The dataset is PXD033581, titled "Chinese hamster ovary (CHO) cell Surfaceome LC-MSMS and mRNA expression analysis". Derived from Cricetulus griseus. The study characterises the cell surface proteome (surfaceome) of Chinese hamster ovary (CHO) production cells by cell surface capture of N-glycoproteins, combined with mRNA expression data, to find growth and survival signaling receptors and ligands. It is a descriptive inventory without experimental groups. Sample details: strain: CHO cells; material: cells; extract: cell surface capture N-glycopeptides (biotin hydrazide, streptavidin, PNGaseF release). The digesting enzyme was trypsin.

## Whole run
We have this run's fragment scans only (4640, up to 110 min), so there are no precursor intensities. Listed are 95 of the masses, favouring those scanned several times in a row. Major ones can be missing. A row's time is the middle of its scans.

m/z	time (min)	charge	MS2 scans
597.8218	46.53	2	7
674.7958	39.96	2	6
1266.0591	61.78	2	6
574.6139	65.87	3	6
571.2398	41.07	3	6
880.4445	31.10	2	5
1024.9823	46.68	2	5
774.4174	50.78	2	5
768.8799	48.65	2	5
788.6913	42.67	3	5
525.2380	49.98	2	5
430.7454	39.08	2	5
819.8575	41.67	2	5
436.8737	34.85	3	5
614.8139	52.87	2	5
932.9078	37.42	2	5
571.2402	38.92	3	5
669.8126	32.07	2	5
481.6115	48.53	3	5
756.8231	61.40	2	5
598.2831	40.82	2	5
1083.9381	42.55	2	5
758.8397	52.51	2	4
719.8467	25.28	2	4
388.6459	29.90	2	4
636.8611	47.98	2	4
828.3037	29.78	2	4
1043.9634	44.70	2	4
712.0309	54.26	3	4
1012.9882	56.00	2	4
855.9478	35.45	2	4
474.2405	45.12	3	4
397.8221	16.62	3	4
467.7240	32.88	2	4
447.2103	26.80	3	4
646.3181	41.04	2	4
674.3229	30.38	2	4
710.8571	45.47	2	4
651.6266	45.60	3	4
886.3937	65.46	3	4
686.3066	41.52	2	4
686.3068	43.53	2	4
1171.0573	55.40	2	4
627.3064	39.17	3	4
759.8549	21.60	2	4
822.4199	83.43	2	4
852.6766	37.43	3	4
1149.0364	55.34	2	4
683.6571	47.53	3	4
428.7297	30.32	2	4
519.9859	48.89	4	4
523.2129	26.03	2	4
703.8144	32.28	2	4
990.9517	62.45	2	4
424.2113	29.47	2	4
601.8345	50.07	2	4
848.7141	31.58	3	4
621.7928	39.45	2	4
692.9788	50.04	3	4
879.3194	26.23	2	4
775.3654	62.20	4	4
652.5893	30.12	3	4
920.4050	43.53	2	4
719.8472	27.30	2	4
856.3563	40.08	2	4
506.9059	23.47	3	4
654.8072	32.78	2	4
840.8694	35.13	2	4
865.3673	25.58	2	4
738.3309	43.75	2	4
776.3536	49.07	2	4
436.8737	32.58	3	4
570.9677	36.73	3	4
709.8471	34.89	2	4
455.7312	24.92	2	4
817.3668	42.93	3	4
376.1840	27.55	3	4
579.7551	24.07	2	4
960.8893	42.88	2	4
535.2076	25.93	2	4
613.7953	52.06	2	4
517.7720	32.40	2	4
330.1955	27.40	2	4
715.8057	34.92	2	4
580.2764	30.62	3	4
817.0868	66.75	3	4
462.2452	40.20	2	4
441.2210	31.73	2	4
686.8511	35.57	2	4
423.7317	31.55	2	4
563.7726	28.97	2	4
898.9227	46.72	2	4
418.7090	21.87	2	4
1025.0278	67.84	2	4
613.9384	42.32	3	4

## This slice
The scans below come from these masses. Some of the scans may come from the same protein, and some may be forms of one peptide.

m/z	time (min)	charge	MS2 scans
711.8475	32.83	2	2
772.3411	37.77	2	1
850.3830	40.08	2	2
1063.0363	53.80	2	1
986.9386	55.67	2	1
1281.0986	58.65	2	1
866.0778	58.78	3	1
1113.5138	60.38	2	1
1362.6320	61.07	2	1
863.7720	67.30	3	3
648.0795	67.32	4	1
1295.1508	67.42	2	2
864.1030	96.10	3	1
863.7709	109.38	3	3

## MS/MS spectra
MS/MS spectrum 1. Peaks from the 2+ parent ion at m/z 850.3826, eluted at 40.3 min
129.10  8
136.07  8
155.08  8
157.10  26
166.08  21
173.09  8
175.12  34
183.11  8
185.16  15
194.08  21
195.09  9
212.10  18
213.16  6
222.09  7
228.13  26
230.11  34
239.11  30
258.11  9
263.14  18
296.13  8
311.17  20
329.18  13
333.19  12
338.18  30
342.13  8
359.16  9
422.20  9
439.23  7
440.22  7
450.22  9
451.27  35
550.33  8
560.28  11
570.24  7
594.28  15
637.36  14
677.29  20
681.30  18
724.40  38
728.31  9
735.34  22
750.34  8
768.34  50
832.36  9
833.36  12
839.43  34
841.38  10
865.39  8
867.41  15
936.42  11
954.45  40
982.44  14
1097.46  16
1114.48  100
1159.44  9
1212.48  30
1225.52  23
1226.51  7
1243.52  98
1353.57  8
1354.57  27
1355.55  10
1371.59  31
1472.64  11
Interpreted peaks: [(175.12, "y(1)+"), (338.18, "y(2)+"), (451.27, "y(3)+"), (550.33, "y(4)+"), (637.36, "y(5)+"), (724.40, "y(6)+"), (839.43, "y(7)+"), (1114.48, "y(9)+"), (1243.52, "y(10)+"), (1371.59, "y(11)+"), (1472.64, "y(12)+"), (157.10, "b(2)+"), (228.13, "b(3)+"), (329.18, "b(4)+"), (1097.46, "y(9)-NH3+"), (1225.52, "y(10)-H2O+"), (1226.51, "y(10)-NH3+"), (1353.57, "y(11)-H2O+"), (1354.57, "y(11)-NH3+"), (677.29, "y(11)-H2O++"), (728.31, "y(12)-NH3++"), (311.17, "b(4)-H2O+"), (439.23, "b(5)-H2O+"), (440.22, "b(5)-NH3+"), (129.10, "a(2)+"), (841.38, "parent-H2O++"), (155.08, "internal-AT-H2O"), (173.09, "internal-AT"), (185.16, "internal-VL-CO"), (212.10, "internal-TQ-H2O"), (213.16, "internal-VL"), (230.11, "internal-TQ"), (258.11, "internal-QE"), (359.16, "internal-TQE"), (136.07, "immonium Y")]
Rank 1: VGATQEC[+58.0055]NDSSVLYR
Estimated probability: 90%
Close rivals: none in contention

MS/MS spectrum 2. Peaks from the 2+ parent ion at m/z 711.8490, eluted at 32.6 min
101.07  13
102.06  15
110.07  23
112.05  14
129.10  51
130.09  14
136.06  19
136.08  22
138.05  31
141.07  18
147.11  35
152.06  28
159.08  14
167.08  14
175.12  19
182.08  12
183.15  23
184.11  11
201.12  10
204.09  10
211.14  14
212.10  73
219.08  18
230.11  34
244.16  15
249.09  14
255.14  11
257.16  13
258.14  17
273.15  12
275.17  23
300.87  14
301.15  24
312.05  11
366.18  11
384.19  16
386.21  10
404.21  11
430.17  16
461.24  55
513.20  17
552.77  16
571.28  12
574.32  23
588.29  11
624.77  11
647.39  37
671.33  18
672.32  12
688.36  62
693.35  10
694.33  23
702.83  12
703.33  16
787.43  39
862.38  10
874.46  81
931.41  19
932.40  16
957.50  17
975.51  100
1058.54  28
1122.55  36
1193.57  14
Interpreted peaks: [(147.11, "y(1)+"), (275.17, "y(2)+"), (404.21, "y(3)+"), (461.24, "y(4)+"), (574.32, "y(5)+"), (688.36, "y(6)+"), (787.43, "y(7)+"), (874.46, "y(8)+"), (975.51, "y(9)+"), (1122.55, "y(10)+"), (1193.57, "y(11)+"), (159.08, "b(2)+"), (230.11, "b(3)+"), (301.15, "b(4)+"), (129.10, "y(1)-H2O+"), (130.09, "y(1)-NH3+"), (257.16, "y(2)-H2O+"), (258.14, "y(2)-NH3+"), (386.21, "y(3)-H2O+"), (671.33, "y(6)-NH3+"), (957.50, "y(9)-H2O+"), (1058.54, "y(10)-CH4SO+"), (552.77, "y(10)-H2O++"), (588.29, "y(11)-H2O++"), (141.07, "b(2)-H2O+"), (212.10, "b(3)-H2O+"), (384.19, "b(5)-CH4SO+"), (430.17, "b(5)-H2O+"), (273.15, "a(4)+"), (702.83, "parent-H2O++"), (703.33, "parent-NH3++"), (219.08, "internal-AM(ox)"), (249.09, "internal-M(ox)T"), (101.07, "immonium Q"), (102.06, "immonium E")]
Rank 1: GTAAM(ox)TSVNLGEQK
Estimated probability: 99%
Close rivals: none in contention

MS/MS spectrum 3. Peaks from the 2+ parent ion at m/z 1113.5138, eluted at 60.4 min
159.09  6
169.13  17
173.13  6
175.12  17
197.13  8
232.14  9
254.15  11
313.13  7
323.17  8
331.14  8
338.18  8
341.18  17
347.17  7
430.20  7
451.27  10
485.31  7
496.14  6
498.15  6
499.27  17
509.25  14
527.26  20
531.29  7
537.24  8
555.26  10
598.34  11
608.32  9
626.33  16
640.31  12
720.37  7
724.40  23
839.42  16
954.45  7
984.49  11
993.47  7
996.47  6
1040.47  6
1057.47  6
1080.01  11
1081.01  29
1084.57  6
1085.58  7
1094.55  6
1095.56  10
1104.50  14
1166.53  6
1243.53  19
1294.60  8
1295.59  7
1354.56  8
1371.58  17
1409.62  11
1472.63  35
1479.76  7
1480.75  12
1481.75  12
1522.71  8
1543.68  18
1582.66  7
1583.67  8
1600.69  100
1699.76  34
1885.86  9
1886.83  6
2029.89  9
Compared with scan 1, this peptide measures about 526.26 Da heavier. The peaks in common include scan 1's y(1)+, y(2)+, y(3)+, y(6)+, y(7)+, y(10)+, y(11)+ and y(12)+.
Interpreted peaks: [(175.12, "y(1)+"), (338.18, "y(2)+"), (451.27, "y(3)+"), (724.40, "y(6)+"), (839.42, "y(7)+"), (1243.53, "y(10)+"), (1371.58, "y(11)+"), (1472.63, "y(12)+"), (1543.68, "y(13)+"), (1600.69, "y(14)+"), (1699.76, "y(15)+"), (1885.86, "y(16)+"), (2029.89, "y(18)+"), (197.13, "b(2)+"), (254.15, "b(3)+"), (341.18, "b(4)+"), (527.26, "b(5)+"), (626.33, "b(6)+"), (1354.56, "y(11)-NH3+"), (1583.67, "y(14)-NH3+"), (323.17, "b(4)-H2O+"), (509.25, "b(5)-H2O+"), (608.32, "b(6)-H2O+"), (169.13, "a(2)+"), (499.27, "a(5)+"), (598.34, "a(6)+"), (1104.50, "parent-H2O++"), (159.09, "immonium W")]
Rank 1: PVGSWVGATQEC[+58.0055]NDSSVLYR
Estimated probability: 90%
Close rivals: none in contention

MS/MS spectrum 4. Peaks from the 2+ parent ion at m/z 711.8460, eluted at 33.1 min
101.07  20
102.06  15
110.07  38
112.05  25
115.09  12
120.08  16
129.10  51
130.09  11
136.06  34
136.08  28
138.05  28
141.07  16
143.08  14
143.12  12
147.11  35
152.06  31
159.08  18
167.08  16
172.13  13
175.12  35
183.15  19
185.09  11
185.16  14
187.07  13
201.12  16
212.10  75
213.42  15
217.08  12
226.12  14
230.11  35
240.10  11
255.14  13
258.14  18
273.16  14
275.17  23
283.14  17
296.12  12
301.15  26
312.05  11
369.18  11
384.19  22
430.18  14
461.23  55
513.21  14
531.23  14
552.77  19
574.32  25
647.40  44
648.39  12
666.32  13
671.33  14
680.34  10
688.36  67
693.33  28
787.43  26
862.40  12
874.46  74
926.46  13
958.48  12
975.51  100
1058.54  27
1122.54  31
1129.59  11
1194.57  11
Same precursor as scan 2. Recurring here: scan 2's y(2)+, y(4)+, y(5)+, y(6)+, y(7)+, y(8)+, y(9)+ and y(10)+.
Interpreted peaks: [(147.11, "y(1)+"), (275.17, "y(2)+"), (461.23, "y(4)+"), (574.32, "y(5)+"), (688.36, "y(6)+"), (787.43, "y(7)+"), (874.46, "y(8)+"), (975.51, "y(9)+"), (1122.54, "y(10)+"), (159.08, "b(2)+"), (230.11, "b(3)+"), (301.15, "b(4)+"), (129.10, "y(1)-H2O+"), (130.09, "y(1)-NH3+"), (258.14, "y(2)-NH3+"), (671.33, "y(6)-NH3+"), (958.48, "y(9)-NH3+"), (1058.54, "y(10)-CH4SO+"), (552.77, "y(10)-H2O++"), (1129.59, "y(11)-CH4SO+"), (141.07, "b(2)-H2O+"), (212.10, "b(3)-H2O+"), (283.14, "b(4)-H2O+"), (384.19, "b(5)-CH4SO+"), (430.18, "b(5)-H2O+"), (531.23, "b(6)-H2O+"), (273.16, "a(4)+"), (115.09, "internal-AA-CO"), (143.08, "internal-AA"), (187.07, "internal-GE"), (101.07, "immonium Q"), (102.06, "immonium E")]
Rank 1: GTAAM(ox)TSVNLGEQK
Estimated probability: 99%
Close rivals: none in contention

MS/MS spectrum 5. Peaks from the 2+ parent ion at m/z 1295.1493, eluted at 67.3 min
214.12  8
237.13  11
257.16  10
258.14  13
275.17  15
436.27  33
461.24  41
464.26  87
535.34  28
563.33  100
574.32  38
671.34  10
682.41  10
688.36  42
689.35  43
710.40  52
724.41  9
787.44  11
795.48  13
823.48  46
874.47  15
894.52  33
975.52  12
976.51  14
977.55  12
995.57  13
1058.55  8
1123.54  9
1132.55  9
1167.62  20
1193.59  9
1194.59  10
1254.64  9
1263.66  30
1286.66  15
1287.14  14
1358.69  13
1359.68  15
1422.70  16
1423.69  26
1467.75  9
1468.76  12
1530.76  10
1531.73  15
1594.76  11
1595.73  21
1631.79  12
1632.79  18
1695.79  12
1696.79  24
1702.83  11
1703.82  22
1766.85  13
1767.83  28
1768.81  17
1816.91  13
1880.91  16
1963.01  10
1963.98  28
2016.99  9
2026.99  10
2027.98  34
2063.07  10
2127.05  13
Relative to scan 2, the neutral mass is about 1166.60 Da heavier. Recurring here: scan 2's y(2)+, y(4)+, y(5)+, y(6)+, y(7)+, y(8)+, y(9)+ and y(11)+. Shifted by that mass: that scan's b(4)+ to 1467.75 (b(15)+ here).
Interpreted peaks: [(275.17, "y(2)+"), (461.24, "y(4)+"), (574.32, "y(5)+"), (688.36, "y(6)+"), (787.44, "y(7)+"), (874.47, "y(8)+"), (975.52, "y(9)+"), (1193.59, "y(11)+"), (1422.70, "y(14)+"), (1594.76, "y(16)+"), (1695.79, "y(17)+"), (2026.99, "y(20)+"), (214.12, "b(2)+"), (464.26, "b(4)+"), (563.33, "b(5)+"), (710.40, "b(6)+"), (823.48, "b(7)+"), (894.52, "b(8)+"), (995.57, "b(9)+"), (1167.62, "b(11)+"), (1467.75, "b(15)+"), (257.16, "y(2)-H2O+"), (258.14, "y(2)-NH3+"), (671.34, "y(6)-NH3+"), (1058.55, "y(10)-CH4SO+"), (1358.69, "y(14)-CH4SO+"), (1631.79, "y(17)-CH4SO+"), (1702.83, "y(18)-CH4SO+"), (1123.54, "y(22)-NH3++"), (977.55, "b(9)-H2O+"), (436.27, "a(4)+"), (535.34, "a(5)+"), (682.41, "a(6)+"), (1286.66, "parent-NH3++"), (237.13, "internal-HV"), (1194.59, "y(11)+ M+1"), (1359.68, "y(14)-CH4SO+ M+1"), (1423.69, "y(14)+ M+1"), (1468.76, "b(15)+ M+1"), (1632.79, "y(17)-CH4SO+ M+1")]
Rank 1: VNLHVFLATGN(deam)GTAAM(ox)TSVNLGEQK
Estimated probability: 98%
Close rivals: none in contention

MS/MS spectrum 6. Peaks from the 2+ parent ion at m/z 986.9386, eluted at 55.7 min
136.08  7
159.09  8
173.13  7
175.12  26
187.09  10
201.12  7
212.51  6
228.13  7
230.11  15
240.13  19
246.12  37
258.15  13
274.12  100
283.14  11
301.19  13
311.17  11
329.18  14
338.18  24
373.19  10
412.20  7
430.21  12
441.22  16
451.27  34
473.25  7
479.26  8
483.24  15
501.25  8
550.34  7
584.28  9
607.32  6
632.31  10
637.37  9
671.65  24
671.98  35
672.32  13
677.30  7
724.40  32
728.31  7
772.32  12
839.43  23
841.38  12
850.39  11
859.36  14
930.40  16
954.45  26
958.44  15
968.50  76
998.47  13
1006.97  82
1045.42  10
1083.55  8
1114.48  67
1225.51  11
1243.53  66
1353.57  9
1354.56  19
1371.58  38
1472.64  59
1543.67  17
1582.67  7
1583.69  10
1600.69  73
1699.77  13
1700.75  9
Compared with scan 3, the neutral mass is about 253.15 Da lighter. Recurring here: scan 3's y(6)+, y(7)+, y(10)+, y(11)+, y(12)+, y(13)+, y(14)+ and y(15)+. Shifted by that mass: that scan's b(5)+ to 274.12 (b(2)+ here), b(6)+ to 373.19 (b(3)+ here).
Interpreted peaks: [(175.12, "y(1)+"), (338.18, "y(2)+"), (451.27, "y(3)+"), (550.34, "y(4)+"), (637.37, "y(5)+"), (724.40, "y(6)+"), (839.43, "y(7)+"), (1114.48, "y(9)+"), (1243.53, "y(10)+"), (1371.58, "y(11)+"), (1472.64, "y(12)+"), (1543.67, "y(13)+"), (1600.69, "y(14)+"), (1699.77, "y(15)+"), (850.39, "y(15)++"), (274.12, "b(2)+"), (373.19, "b(3)+"), (430.21, "b(4)+"), (501.25, "b(5)+"), (1225.51, "y(10)-H2O+"), (1353.57, "y(11)-H2O+"), (1354.56, "y(11)-NH3+"), (677.30, "y(11)-H2O++"), (728.31, "y(12)-NH3++"), (1582.67, "y(14)-H2O+"), (412.20, "b(4)-H2O+"), (483.24, "b(5)-H2O+"), (584.28, "b(6)-H2O+"), (841.38, "b(8)-H2O+"), (246.12, "a(2)+"), (228.13, "internal-VGA"), (230.11, "internal-TQ"), (329.18, "internal-VGAT"), (136.08, "immonium Y"), (159.09, "immonium W")]
Rank 1: SWVGATQEC[+58.0055]NDSSVLYR
Estimated probability: 90%
Close rivals: none in contention

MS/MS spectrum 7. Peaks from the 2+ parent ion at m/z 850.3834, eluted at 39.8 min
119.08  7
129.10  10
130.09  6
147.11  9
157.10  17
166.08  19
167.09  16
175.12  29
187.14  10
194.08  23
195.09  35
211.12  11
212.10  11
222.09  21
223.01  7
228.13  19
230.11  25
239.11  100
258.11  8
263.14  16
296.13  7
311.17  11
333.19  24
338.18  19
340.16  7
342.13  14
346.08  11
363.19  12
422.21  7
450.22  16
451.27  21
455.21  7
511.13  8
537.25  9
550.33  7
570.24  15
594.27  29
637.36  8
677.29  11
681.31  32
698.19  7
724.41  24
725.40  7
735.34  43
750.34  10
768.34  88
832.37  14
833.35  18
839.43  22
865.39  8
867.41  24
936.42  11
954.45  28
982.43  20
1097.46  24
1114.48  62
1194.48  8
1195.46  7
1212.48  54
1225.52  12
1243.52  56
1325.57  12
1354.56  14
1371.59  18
The same precursor as scan 1. Recurring here: scan 1's y(2)+, y(3)+, y(4)+, y(5)+, y(7)+, y(9)+, y(10)+ and y(11)+.
Interpreted peaks: [(175.12, "y(1)+"), (338.18, "y(2)+"), (451.27, "y(3)+"), (550.33, "y(4)+"), (637.36, "y(5)+"), (839.43, "y(7)+"), (1114.48, "y(9)+"), (1243.52, "y(10)+"), (1371.59, "y(11)+"), (157.10, "b(2)+"), (228.13, "b(3)+"), (1097.46, "y(9)-NH3+"), (1225.52, "y(10)-H2O+"), (1354.56, "y(11)-NH3+"), (677.29, "y(11)-H2O++"), (311.17, "b(4)-H2O+"), (129.10, "a(2)+"), (212.10, "internal-GAT-H2O"), (230.11, "internal-GAT")]
Rank 1: VGATQEC[+58.0055]NDSSVLYR
Estimated probability: 90%
Close rivals: none in contention

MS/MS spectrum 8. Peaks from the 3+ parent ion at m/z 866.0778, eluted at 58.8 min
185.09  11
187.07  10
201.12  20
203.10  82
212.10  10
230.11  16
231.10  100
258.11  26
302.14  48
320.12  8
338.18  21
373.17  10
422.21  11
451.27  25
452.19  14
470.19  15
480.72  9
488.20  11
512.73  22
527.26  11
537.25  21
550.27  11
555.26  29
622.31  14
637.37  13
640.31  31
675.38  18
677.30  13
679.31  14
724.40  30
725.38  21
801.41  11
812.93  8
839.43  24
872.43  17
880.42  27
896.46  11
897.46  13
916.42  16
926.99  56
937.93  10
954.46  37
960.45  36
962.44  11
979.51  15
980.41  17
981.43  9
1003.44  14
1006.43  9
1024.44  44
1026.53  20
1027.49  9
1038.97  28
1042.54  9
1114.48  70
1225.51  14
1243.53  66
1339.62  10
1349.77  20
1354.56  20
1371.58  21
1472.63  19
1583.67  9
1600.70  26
Relative to scan 3, the neutral mass is about 370.20 Da heavier. Shared peaks include scan 3's y(2)+, y(3)+, y(6)+, y(7)+, y(10)+, y(11)+, y(12)+ and y(14)+. Shifted by that mass: scan 3's b(5)+ to 897.46 (b(8)+ here).
Interpreted peaks: [(338.18, "y(2)+"), (451.27, "y(3)+"), (637.37, "y(5)+"), (724.40, "y(6)+"), (839.43, "y(7)+"), (1114.48, "y(9)+"), (1243.53, "y(10)+"), (1371.58, "y(11)+"), (1472.63, "y(12)+"), (1600.70, "y(14)+"), (897.46, "b(8)+"), (1225.51, "y(10)-H2O+"), (1354.56, "y(11)-NH3+"), (677.30, "y(11)-H2O++"), (1583.67, "y(14)-NH3+"), (1006.43, "y(18)-H2O++"), (880.42, "b(8)-NH3+"), (979.51, "b(9)-NH3+"), (212.10, "internal-GAT-H2O"), (230.11, "internal-GAT"), (527.26, "internal-PVGSW")]
Rank 1: QNKPVGSWVGATQEC[+58.0055]NDSSVLYR
Estimated probability: 90%
Close rivals: none in contention

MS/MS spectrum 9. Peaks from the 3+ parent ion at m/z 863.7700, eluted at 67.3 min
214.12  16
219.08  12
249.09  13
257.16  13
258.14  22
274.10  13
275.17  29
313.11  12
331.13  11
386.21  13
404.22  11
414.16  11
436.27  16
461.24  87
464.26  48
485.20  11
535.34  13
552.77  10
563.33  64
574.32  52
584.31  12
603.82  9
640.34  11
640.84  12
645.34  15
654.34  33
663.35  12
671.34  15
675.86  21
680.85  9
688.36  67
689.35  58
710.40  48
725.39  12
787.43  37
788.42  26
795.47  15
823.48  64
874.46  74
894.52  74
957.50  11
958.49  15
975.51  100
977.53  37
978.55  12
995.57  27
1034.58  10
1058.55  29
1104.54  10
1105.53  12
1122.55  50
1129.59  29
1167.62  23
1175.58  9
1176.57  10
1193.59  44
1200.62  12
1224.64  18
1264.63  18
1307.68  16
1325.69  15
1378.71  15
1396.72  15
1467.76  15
Same neutral mass as scan 5, in a different charge state and at about the same time. Shared peaks include scan 5's y(2)+, y(4)+, y(5)+, y(6)+, y(7)+, y(8)+, y(9)+ and y(11)+.
Interpreted peaks: [(275.17, "y(2)+"), (461.24, "y(4)+"), (574.32, "y(5)+"), (688.36, "y(6)+"), (787.43, "y(7)+"), (874.46, "y(8)+"), (975.51, "y(9)+"), (1122.55, "y(10)+"), (1193.59, "y(11)+"), (1264.63, "y(12)+"), (214.12, "b(2)+"), (464.26, "b(4)+"), (563.33, "b(5)+"), (710.40, "b(6)+"), (823.48, "b(7)+"), (894.52, "b(8)+"), (995.57, "b(9)+"), (1167.62, "b(11)+"), (584.31, "b(11)++"), (1224.64, "b(12)+"), (1325.69, "b(13)+"), (663.35, "b(13)++"), (1396.72, "b(14)+"), (1467.76, "b(15)+"), (257.16, "y(2)-H2O+"), (258.14, "y(2)-NH3+"), (386.21, "y(3)-H2O+"), (671.34, "y(6)-NH3+"), (957.50, "y(9)-H2O+"), (958.49, "y(9)-NH3+"), (1058.55, "y(10)-CH4SO+"), (1104.54, "y(10)-H2O+"), (1105.53, "y(10)-NH3+"), (552.77, "y(10)-H2O++"), (1129.59, "y(11)-CH4SO+"), (1175.58, "y(11)-H2O+"), (1176.57, "y(11)-NH3+"), (1200.62, "y(12)-CH4SO+"), (1034.58, "b(10)-H2O+"), (603.82, "b(12)-H2O++"), (1307.68, "b(13)-H2O+"), (654.34, "b(13)-H2O++"), (1378.71, "b(14)-H2O+"), (436.27, "a(4)+"), (535.34, "a(5)+"), (219.08, "internal-AM(ox)"), (249.09, "internal-M(ox)T"), (274.10, "internal-TGN(deam)"), (331.13, "internal-TGN(deam)G")]
Rank 1: VNLHVFLATGN(deam)GTAAM(ox)TSVNLGEQK
Estimated probability: 98%
Close rivals: none in contention

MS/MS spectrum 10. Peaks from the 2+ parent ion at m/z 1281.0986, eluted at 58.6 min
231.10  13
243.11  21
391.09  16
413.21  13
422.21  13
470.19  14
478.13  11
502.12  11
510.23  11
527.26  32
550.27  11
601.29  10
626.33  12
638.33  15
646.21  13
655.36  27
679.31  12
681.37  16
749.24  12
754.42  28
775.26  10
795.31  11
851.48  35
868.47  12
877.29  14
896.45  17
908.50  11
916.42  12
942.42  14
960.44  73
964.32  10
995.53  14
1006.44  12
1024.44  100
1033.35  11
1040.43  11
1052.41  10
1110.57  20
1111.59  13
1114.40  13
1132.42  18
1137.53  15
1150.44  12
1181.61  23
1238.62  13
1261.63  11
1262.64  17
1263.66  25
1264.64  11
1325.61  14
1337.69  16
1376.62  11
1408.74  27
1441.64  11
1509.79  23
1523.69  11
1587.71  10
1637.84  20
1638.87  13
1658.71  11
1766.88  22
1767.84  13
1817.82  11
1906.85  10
Interpreted peaks: [(795.31, "y(7)+"), (1052.41, "y(9)+"), (1906.85, "y(18)+"), (413.21, "b(4)+"), (527.26, "b(5)+"), (655.36, "b(6)+"), (851.48, "b(8)+"), (908.50, "b(9)+"), (995.53, "b(10)+"), (1181.61, "b(11)+"), (1337.69, "b(13)+"), (1408.74, "b(14)+"), (1509.79, "b(15)+"), (1637.84, "b(16)+"), (1766.88, "b(17)+"), (510.23, "b(5)-NH3+"), (638.33, "b(6)-NH3+"), (1263.66, "b(12)-NH3+"), (391.09, "internal-C[+58.0055]ND"), (478.13, "internal-C[+58.0055]NDS"), (626.33, "internal-PVGSWV")]
Rank 1: AVNQNKPVGSWVGATQEC[+58.0055]NDSSVL
Estimated probability: 90%
Close rivals: none in contention

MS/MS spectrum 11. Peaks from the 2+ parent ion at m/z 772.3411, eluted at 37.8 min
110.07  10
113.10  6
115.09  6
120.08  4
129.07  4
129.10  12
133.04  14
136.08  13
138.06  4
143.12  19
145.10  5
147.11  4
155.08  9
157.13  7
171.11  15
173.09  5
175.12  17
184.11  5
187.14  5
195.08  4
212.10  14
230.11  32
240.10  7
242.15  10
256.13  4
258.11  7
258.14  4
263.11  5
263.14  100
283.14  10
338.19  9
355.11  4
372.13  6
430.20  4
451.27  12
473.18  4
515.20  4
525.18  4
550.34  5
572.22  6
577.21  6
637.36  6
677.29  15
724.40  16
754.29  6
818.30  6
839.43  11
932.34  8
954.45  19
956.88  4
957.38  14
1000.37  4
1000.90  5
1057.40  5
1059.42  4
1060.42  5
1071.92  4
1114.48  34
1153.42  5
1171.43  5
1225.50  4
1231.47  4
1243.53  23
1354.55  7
Relative to scan 1, this peptide measures about 156.08 Da lighter. Shared peaks include scan 1's y(2)+, y(3)+, y(4)+, y(5)+, y(6)+, y(7)+, y(9)+ and y(10)+. Shifted by that mass: scan 1's b(4)+ to 173.09 (b(2)+ here).
Interpreted peaks: [(175.12, "y(1)+"), (338.19, "y(2)+"), (451.27, "y(3)+"), (550.34, "y(4)+"), (637.36, "y(5)+"), (724.40, "y(6)+"), (839.43, "y(7)+"), (1114.48, "y(9)+"), (1243.53, "y(10)+"), (173.09, "b(2)+"), (430.20, "b(4)+"), (1354.55, "y(11)-NH3+"), (677.29, "y(11)-H2O++"), (155.08, "b(2)-H2O+"), (283.14, "b(3)-H2O+"), (145.10, "a(2)+"), (136.08, "immonium Y")]
Rank 1: ATQEC[+58.0055]NDSSVLYR
Estimated probability: 90%
Close rivals: none in contention

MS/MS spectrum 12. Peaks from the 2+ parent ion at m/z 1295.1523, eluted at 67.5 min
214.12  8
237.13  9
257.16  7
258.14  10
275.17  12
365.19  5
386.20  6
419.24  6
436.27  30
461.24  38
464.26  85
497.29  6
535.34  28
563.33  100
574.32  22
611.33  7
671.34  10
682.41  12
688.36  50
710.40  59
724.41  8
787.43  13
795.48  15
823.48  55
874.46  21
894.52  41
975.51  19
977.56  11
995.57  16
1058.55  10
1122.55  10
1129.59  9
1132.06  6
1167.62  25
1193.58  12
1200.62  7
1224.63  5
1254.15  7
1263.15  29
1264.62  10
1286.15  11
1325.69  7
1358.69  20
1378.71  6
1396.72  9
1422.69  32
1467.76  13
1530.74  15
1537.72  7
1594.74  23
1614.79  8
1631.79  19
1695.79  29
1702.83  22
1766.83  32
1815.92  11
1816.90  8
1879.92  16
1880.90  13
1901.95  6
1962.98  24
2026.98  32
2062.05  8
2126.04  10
The same neutral mass as scan 9, in a different charge state and at about the same time. Recurring here: that scan's y(5)+, y(6)+, y(7)+, y(8)+, y(9)+, y(10)+, y(11)+ and y(12)+.
Interpreted peaks: [(275.17, "y(2)+"), (461.24, "y(4)+"), (574.32, "y(5)+"), (688.36, "y(6)+"), (787.43, "y(7)+"), (874.46, "y(8)+"), (975.51, "y(9)+"), (1122.55, "y(10)+"), (1193.58, "y(11)+"), (1264.62, "y(12)+"), (1422.69, "y(14)+"), (1537.72, "y(15)+"), (1594.74, "y(16)+"), (1695.79, "y(17)+"), (1766.83, "y(18)+"), (1879.92, "y(19)+"), (2026.98, "y(20)+"), (2126.04, "y(21)+"), (1132.06, "y(22)++"), (214.12, "b(2)+"), (464.26, "b(4)+"), (563.33, "b(5)+"), (710.40, "b(6)+"), (823.48, "b(7)+"), (894.52, "b(8)+"), (995.57, "b(9)+"), (1167.62, "b(11)+"), (1224.63, "b(12)+"), (1325.69, "b(13)+"), (1396.72, "b(14)+"), (1467.76, "b(15)+"), (1614.79, "b(16)+"), (1901.95, "b(19)+"), (257.16, "y(2)-H2O+"), (258.14, "y(2)-NH3+"), (386.20, "y(3)-H2O+"), (671.34, "y(6)-NH3+"), (1058.55, "y(10)-CH4SO+"), (1129.59, "y(11)-CH4SO+"), (1200.62, "y(12)-CH4SO+"), (1358.69, "y(14)-CH4SO+"), (1530.74, "y(16)-CH4SO+"), (1631.79, "y(17)-CH4SO+"), (1702.83, "y(18)-CH4SO+"), (1815.92, "y(19)-CH4SO+"), (1962.98, "y(20)-CH4SO+"), (2062.05, "y(21)-CH4SO+"), (977.56, "b(9)-H2O+"), (1378.71, "b(14)-H2O+"), (436.27, "a(4)+"), (535.34, "a(5)+"), (682.41, "a(6)+"), (1263.15, "parent-CH4SO++"), (1286.15, "parent-H2O++"), (237.13, "internal-HV"), (365.19, "internal-NLH"), (497.29, "internal-LHVF")]
Rank 1: VNLHVFLATGN(deam)GTAAM(ox)TSVNLGEQK
Estimated probability: 99%
Close rivals: none in contention

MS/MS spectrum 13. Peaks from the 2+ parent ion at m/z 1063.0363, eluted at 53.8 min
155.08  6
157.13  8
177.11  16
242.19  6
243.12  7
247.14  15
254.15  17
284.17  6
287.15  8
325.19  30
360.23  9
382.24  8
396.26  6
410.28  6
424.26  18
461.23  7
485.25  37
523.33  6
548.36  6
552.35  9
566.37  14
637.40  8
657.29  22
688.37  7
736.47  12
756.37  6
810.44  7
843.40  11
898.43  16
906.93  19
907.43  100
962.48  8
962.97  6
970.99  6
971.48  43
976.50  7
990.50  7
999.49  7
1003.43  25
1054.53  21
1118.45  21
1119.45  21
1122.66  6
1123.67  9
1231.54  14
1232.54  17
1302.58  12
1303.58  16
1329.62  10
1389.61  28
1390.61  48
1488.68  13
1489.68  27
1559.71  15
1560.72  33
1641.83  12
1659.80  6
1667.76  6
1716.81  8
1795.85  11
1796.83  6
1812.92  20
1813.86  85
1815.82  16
Interpreted peaks: [(461.23, "y(4)+"), (688.37, "y(6)+"), (247.14, "b(2)+"), (360.23, "b(3)+"), (1054.53, "parent-NH3++")]
Rank 1: VFLATGNGTAAM(ox)TSVNLGEQK
Estimated probability: 50%
Close rivals: none in contention

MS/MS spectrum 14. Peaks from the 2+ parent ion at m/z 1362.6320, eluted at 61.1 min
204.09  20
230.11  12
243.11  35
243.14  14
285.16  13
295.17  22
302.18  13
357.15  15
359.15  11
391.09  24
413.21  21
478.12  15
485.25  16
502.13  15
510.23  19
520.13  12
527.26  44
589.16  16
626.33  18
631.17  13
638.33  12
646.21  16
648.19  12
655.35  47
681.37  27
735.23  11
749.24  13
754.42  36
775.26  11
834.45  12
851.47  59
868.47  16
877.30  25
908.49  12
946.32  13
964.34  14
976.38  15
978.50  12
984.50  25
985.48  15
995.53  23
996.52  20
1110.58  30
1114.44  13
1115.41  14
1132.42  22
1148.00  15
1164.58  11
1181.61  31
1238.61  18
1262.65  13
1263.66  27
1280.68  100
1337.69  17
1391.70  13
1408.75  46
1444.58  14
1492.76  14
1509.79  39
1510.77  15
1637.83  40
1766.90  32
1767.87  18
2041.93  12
Relative to scan 10, the neutral mass is about 163.07 Da heavier. The peaks in common include scan 10's b(9)+, b(10)+, b(11)+, b(13)+, b(14)+, b(15)+, b(16)+ and b(17)+.
Interpreted peaks: [(295.17, "y(2)+"), (1444.58, "y(13)+"), (285.16, "b(3)+"), (413.21, "b(4)+"), (527.26, "b(5)+"), (655.35, "b(6)+"), (851.47, "b(8)+"), (908.49, "b(9)+"), (995.53, "b(10)+"), (1181.61, "b(11)+"), (1280.68, "b(12)+"), (1337.69, "b(13)+"), (1408.75, "b(14)+"), (1509.79, "b(15)+"), (1637.83, "b(16)+"), (1766.90, "b(17)+"), (2041.93, "b(19)+"), (1148.00, "y(21)-NH3++"), (510.23, "b(5)-NH3+"), (638.33, "b(6)-NH3+"), (834.45, "b(8)-NH3+"), (978.50, "b(10)-NH3+"), (1164.58, "b(11)-NH3+"), (1262.65, "b(12)-H2O+"), (1263.66, "b(12)-NH3+"), (1391.70, "b(14)-NH3+"), (1492.76, "b(15)-NH3+"), (230.11, "internal-TQ"), (243.11, "internal-NQ"), (243.14, "internal-NK"), (357.15, "internal-NQN"), (359.15, "internal-TQE"), (391.09, "internal-C[+58.0055]ND"), (478.12, "internal-C[+58.0055]NDS"), (485.25, "internal-NQNK"), (520.13, "internal-EC[+58.0055]ND"), (626.33, "internal-PVGSWV")]
Rank 1: AVNQNKPVGSWVGATQEC[+58.0055]NDSSVLY
Estimated probability: 90%
Close rivals: none in contention

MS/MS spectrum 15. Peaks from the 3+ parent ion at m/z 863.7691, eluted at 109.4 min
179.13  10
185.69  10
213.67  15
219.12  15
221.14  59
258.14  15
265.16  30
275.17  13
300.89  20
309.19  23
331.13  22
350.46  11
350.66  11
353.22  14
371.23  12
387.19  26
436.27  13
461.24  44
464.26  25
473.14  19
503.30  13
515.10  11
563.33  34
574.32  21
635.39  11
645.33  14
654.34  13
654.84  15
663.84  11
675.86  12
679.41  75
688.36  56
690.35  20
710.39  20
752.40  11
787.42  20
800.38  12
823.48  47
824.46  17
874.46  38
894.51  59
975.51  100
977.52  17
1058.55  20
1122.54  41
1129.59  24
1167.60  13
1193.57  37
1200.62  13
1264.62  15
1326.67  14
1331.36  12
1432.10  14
The same neutral mass as scan 5, at another charge, but 42 min later. Recurring here: that scan's y(2)+, y(4)+, y(5)+, y(6)+, y(7)+, y(8)+, y(9)+ and y(11)+.
Interpreted peaks: [(275.17, "y(2)+"), (461.24, "y(4)+"), (574.32, "y(5)+"), (688.36, "y(6)+"), (787.42, "y(7)+"), (874.46, "y(8)+"), (975.51, "y(9)+"), (1122.54, "y(10)+"), (1193.57, "y(11)+"), (1264.62, "y(12)+"), (464.26, "b(4)+"), (563.33, "b(5)+"), (710.39, "b(6)+"), (823.48, "b(7)+"), (894.51, "b(8)+"), (1167.60, "b(11)+"), (258.14, "y(2)-NH3+"), (387.19, "y(3)-NH3+"), (1058.55, "y(10)-CH4SO+"), (309.19, "b(3)-H2O+"), (654.34, "b(13)-H2O++"), (654.84, "b(13)-NH3++"), (690.35, "b(14)-NH3++")]
Rank 1: VNLHVFLATGN(deam)GTAAM(ox)TSVNLGEQK
Estimated probability: 90%
Close rivals: none in contention

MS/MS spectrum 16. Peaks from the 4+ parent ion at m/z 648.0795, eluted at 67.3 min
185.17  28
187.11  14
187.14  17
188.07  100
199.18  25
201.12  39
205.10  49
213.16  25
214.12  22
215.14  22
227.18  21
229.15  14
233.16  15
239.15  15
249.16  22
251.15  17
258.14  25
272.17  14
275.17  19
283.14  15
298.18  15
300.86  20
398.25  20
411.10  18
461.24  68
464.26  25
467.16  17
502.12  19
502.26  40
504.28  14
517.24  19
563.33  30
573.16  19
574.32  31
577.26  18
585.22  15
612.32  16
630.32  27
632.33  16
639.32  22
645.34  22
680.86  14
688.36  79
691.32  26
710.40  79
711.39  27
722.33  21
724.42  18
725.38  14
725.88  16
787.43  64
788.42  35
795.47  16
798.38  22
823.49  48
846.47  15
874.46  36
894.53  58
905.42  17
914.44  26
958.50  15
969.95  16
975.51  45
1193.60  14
Same neutral mass as scan 9, at another charge and at about the same time. The peaks in common include that scan's b(8)+, y(2)+, y(4)+, y(5)+, y(6)+, y(7)+, y(8)+ and y(9)+.
Interpreted peaks: [(275.17, "y(2)+"), (461.24, "y(4)+"), (574.32, "y(5)+"), (688.36, "y(6)+"), (787.43, "y(7)+"), (874.46, "y(8)+"), (975.51, "y(9)+"), (214.12, "b(2)+"), (464.26, "b(4)+"), (563.33, "b(5)+"), (710.40, "b(6)+"), (823.49, "b(7)+"), (894.53, "b(8)+"), (258.14, "y(2)-NH3+"), (725.38, "b(15)-H2O++"), (725.88, "b(15)-H2O++ M+1")]
Rank 1: VNLHVFLATGN(deam)GTAAM(ox)TSVNLGEQK
Estimated probability: 90%
Close rivals: none in contention

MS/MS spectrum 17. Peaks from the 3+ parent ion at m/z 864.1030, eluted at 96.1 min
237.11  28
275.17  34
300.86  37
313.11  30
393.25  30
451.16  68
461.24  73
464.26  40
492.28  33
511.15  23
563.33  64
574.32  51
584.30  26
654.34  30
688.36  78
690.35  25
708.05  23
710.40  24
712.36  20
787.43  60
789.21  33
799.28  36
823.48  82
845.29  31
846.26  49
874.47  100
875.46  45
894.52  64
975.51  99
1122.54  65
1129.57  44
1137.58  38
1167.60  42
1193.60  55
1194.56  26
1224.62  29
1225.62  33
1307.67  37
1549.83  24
Interpreted peaks: [(275.17, "y(2)+"), (461.24, "y(4)+"), (574.32, "y(5)+"), (688.36, "y(6)+"), (787.43, "y(7)+"), (874.47, "y(8)+"), (975.51, "y(9)+"), (1122.54, "y(10)+"), (1193.60, "y(11)+"), (464.26, "b(4)+"), (563.33, "b(5)+"), (710.40, "b(6)+"), (823.48, "b(7)+"), (894.52, "b(8)+"), (1167.60, "b(11)+"), (584.30, "b(11)++"), (1224.62, "b(12)+"), (1129.57, "y(11)-CH4SO+"), (1307.67, "b(13)-H2O+"), (654.34, "b(13)-H2O++"), (690.35, "b(14)-NH3++"), (1225.62, "b(12)+ M+1")]
Rank 1: VNLHVFLATGN(deam)GTAAM(ox)TSVNLGEQK at M+1
Estimated probability: 90%
Close rivals: none in contention

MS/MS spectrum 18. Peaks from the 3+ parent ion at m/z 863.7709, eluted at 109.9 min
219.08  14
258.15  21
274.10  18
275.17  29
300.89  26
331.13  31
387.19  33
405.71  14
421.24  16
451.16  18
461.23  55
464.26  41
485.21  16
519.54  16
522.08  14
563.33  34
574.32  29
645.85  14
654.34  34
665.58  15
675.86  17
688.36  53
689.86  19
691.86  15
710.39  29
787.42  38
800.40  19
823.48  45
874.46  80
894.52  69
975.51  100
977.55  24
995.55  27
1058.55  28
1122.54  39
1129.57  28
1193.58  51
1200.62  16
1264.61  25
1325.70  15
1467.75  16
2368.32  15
Same neutral mass as scan 12, at another charge, but 42 min later. The peaks in common include that scan's y(5)+, y(6)+, y(7)+, y(8)+, y(9)+, y(10)+, y(11)+ and y(12)+.
Interpreted peaks: [(275.17, "y(2)+"), (461.23, "y(4)+"), (574.32, "y(5)+"), (688.36, "y(6)+"), (787.42, "y(7)+"), (874.46, "y(8)+"), (975.51, "y(9)+"), (1122.54, "y(10)+"), (1193.58, "y(11)+"), (1264.61, "y(12)+"), (464.26, "b(4)+"), (563.33, "b(5)+"), (710.39, "b(6)+"), (823.48, "b(7)+"), (894.52, "b(8)+"), (995.55, "b(9)+"), (1467.75, "b(15)+"), (258.15, "y(2)-NH3+"), (1058.55, "y(10)-CH4SO+"), (1200.62, "y(12)-CH4SO+"), (977.55, "b(9)-H2O+"), (654.34, "b(13)-H2O++"), (689.86, "b(14)-H2O++"), (219.08, "internal-AM(ox)"), (274.10, "internal-TGN(deam)")]
Rank 1: VNLHVFLATGN(deam)GTAAM(ox)TSVNLGEQK
Estimated probability: 90%
Close rivals: none in contention

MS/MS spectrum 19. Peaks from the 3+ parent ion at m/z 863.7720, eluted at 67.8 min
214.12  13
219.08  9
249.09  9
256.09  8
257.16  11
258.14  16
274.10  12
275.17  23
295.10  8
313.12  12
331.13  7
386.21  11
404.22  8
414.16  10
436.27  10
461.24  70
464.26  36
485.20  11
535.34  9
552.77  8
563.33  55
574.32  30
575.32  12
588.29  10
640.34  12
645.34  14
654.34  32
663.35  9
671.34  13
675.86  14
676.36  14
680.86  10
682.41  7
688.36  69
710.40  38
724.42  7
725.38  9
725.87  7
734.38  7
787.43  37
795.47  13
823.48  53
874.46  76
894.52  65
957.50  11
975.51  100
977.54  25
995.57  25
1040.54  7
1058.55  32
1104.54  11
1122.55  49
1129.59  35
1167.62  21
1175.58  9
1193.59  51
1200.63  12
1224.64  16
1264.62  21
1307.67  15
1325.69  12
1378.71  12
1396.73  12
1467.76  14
The same precursor as scan 18, but 42 min earlier. Shared peaks include scan 18's y(5)+, y(6)+, y(7)+, y(8)+, y(9)+, y(10)+, y(11)+ and y(12)+.
Interpreted peaks: [(275.17, "y(2)+"), (404.22, "y(3)+"), (461.24, "y(4)+"), (574.32, "y(5)+"), (688.36, "y(6)+"), (787.43, "y(7)+"), (874.46, "y(8)+"), (975.51, "y(9)+"), (1122.55, "y(10)+"), (1193.59, "y(11)+"), (1264.62, "y(12)+"), (214.12, "b(2)+"), (464.26, "b(4)+"), (563.33, "b(5)+"), (710.40, "b(6)+"), (823.48, "b(7)+"), (894.52, "b(8)+"), (995.57, "b(9)+"), (1167.62, "b(11)+"), (1224.64, "b(12)+"), (1325.69, "b(13)+"), (663.35, "b(13)++"), (1396.73, "b(14)+"), (1467.76, "b(15)+"), (734.38, "b(15)++"), (257.16, "y(2)-H2O+"), (258.14, "y(2)-NH3+"), (386.21, "y(3)-H2O+"), (671.34, "y(6)-NH3+"), (957.50, "y(9)-H2O+"), (1058.55, "y(10)-CH4SO+"), (1104.54, "y(10)-H2O+"), (552.77, "y(10)-H2O++"), (1129.59, "y(11)-CH4SO+"), (1175.58, "y(11)-H2O+"), (588.29, "y(11)-H2O++"), (1200.63, "y(12)-CH4SO+"), (1307.67, "b(13)-H2O+"), (654.34, "b(13)-H2O++"), (1378.71, "b(14)-H2O+"), (725.38, "b(15)-H2O++"), (725.87, "b(15)-NH3++"), (436.27, "a(4)+"), (535.34, "a(5)+"), (219.08, "internal-AM(ox)"), (249.09, "internal-M(ox)T"), (256.09, "internal-TGN(deam)-H2O"), (274.10, "internal-TGN(deam)"), (331.13, "internal-TGN(deam)G")]
Rank 1: VNLHVFLATGN(deam)GTAAM(ox)TSVNLGEQK
Estimated probability: 98%
Close rivals: none in contention

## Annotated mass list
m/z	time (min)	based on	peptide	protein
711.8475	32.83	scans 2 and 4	GTAAM(ox)TSVNLGEQK	Placenta-expressed transcript 1 protein (A0A3L7HSH0)
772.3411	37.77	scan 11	ATQEC[+58.0055]NDSSVLYR	Placenta-expressed transcript 1 protein (A0A3L7HSH0)
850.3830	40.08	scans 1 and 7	VGATQEC[+58.0055]NDSSVLYR	Placenta-expressed transcript 1 protein (A0A3L7HSH0)
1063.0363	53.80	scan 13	VFLATGNGTAAM(ox)TSVNLGEQK (uncertain)	Placenta-expressed transcript 1 protein (A0A3L7HSH0), if the peptide is right
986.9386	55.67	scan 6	SWVGATQEC[+58.0055]NDSSVLYR	Placenta-expressed transcript 1 protein (A0A3L7HSH0)
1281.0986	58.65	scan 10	AVNQNKPVGSWVGATQEC[+58.0055]NDSSVL	Placenta-expressed transcript 1 protein (A0A3L7HSH0)
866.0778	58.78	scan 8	QNKPVGSWVGATQEC[+58.0055]NDSSVLYR	Placenta-expressed transcript 1 protein (A0A3L7HSH0)
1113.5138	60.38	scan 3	PVGSWVGATQEC[+58.0055]NDSSVLYR	Placenta-expressed transcript 1 protein (A0A3L7HSH0)
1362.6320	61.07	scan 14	AVNQNKPVGSWVGATQEC[+58.0055]NDSSVLY	Placenta-expressed transcript 1 protein (A0A3L7HSH0)
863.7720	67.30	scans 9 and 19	VNLHVFLATGN(deam)GTAAM(ox)TSVNLGEQK	Placenta-expressed transcript 1 protein (A0A3L7HSH0)
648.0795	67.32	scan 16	VNLHVFLATGN(deam)GTAAM(ox)TSVNLGEQK	Placenta-expressed transcript 1 protein (A0A3L7HSH0)
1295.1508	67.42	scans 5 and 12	VNLHVFLATGN(deam)GTAAM(ox)TSVNLGEQK	Placenta-expressed transcript 1 protein (A0A3L7HSH0)
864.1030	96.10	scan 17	VNLHVFLATGN(deam)GTAAM(ox)TSVNLGEQK at M+1	Placenta-expressed transcript 1 protein (A0A3L7HSH0)
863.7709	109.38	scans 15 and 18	VNLHVFLATGN(deam)GTAAM(ox)TSVNLGEQK	Placenta-expressed transcript 1 protein (A0A3L7HSH0)

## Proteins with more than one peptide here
- Scans 1, 2, 3, 4, 5, 6, 7, 8, 9, 10, 11, 12, 14, 15, 16, 17, 18 and 19: 9 peptides of Placenta-expressed transcript 1 protein (A0A3L7HSH0). These scans cover residues 113-138 and 162-186 of its 242 residues. Scan 13 may belong here too.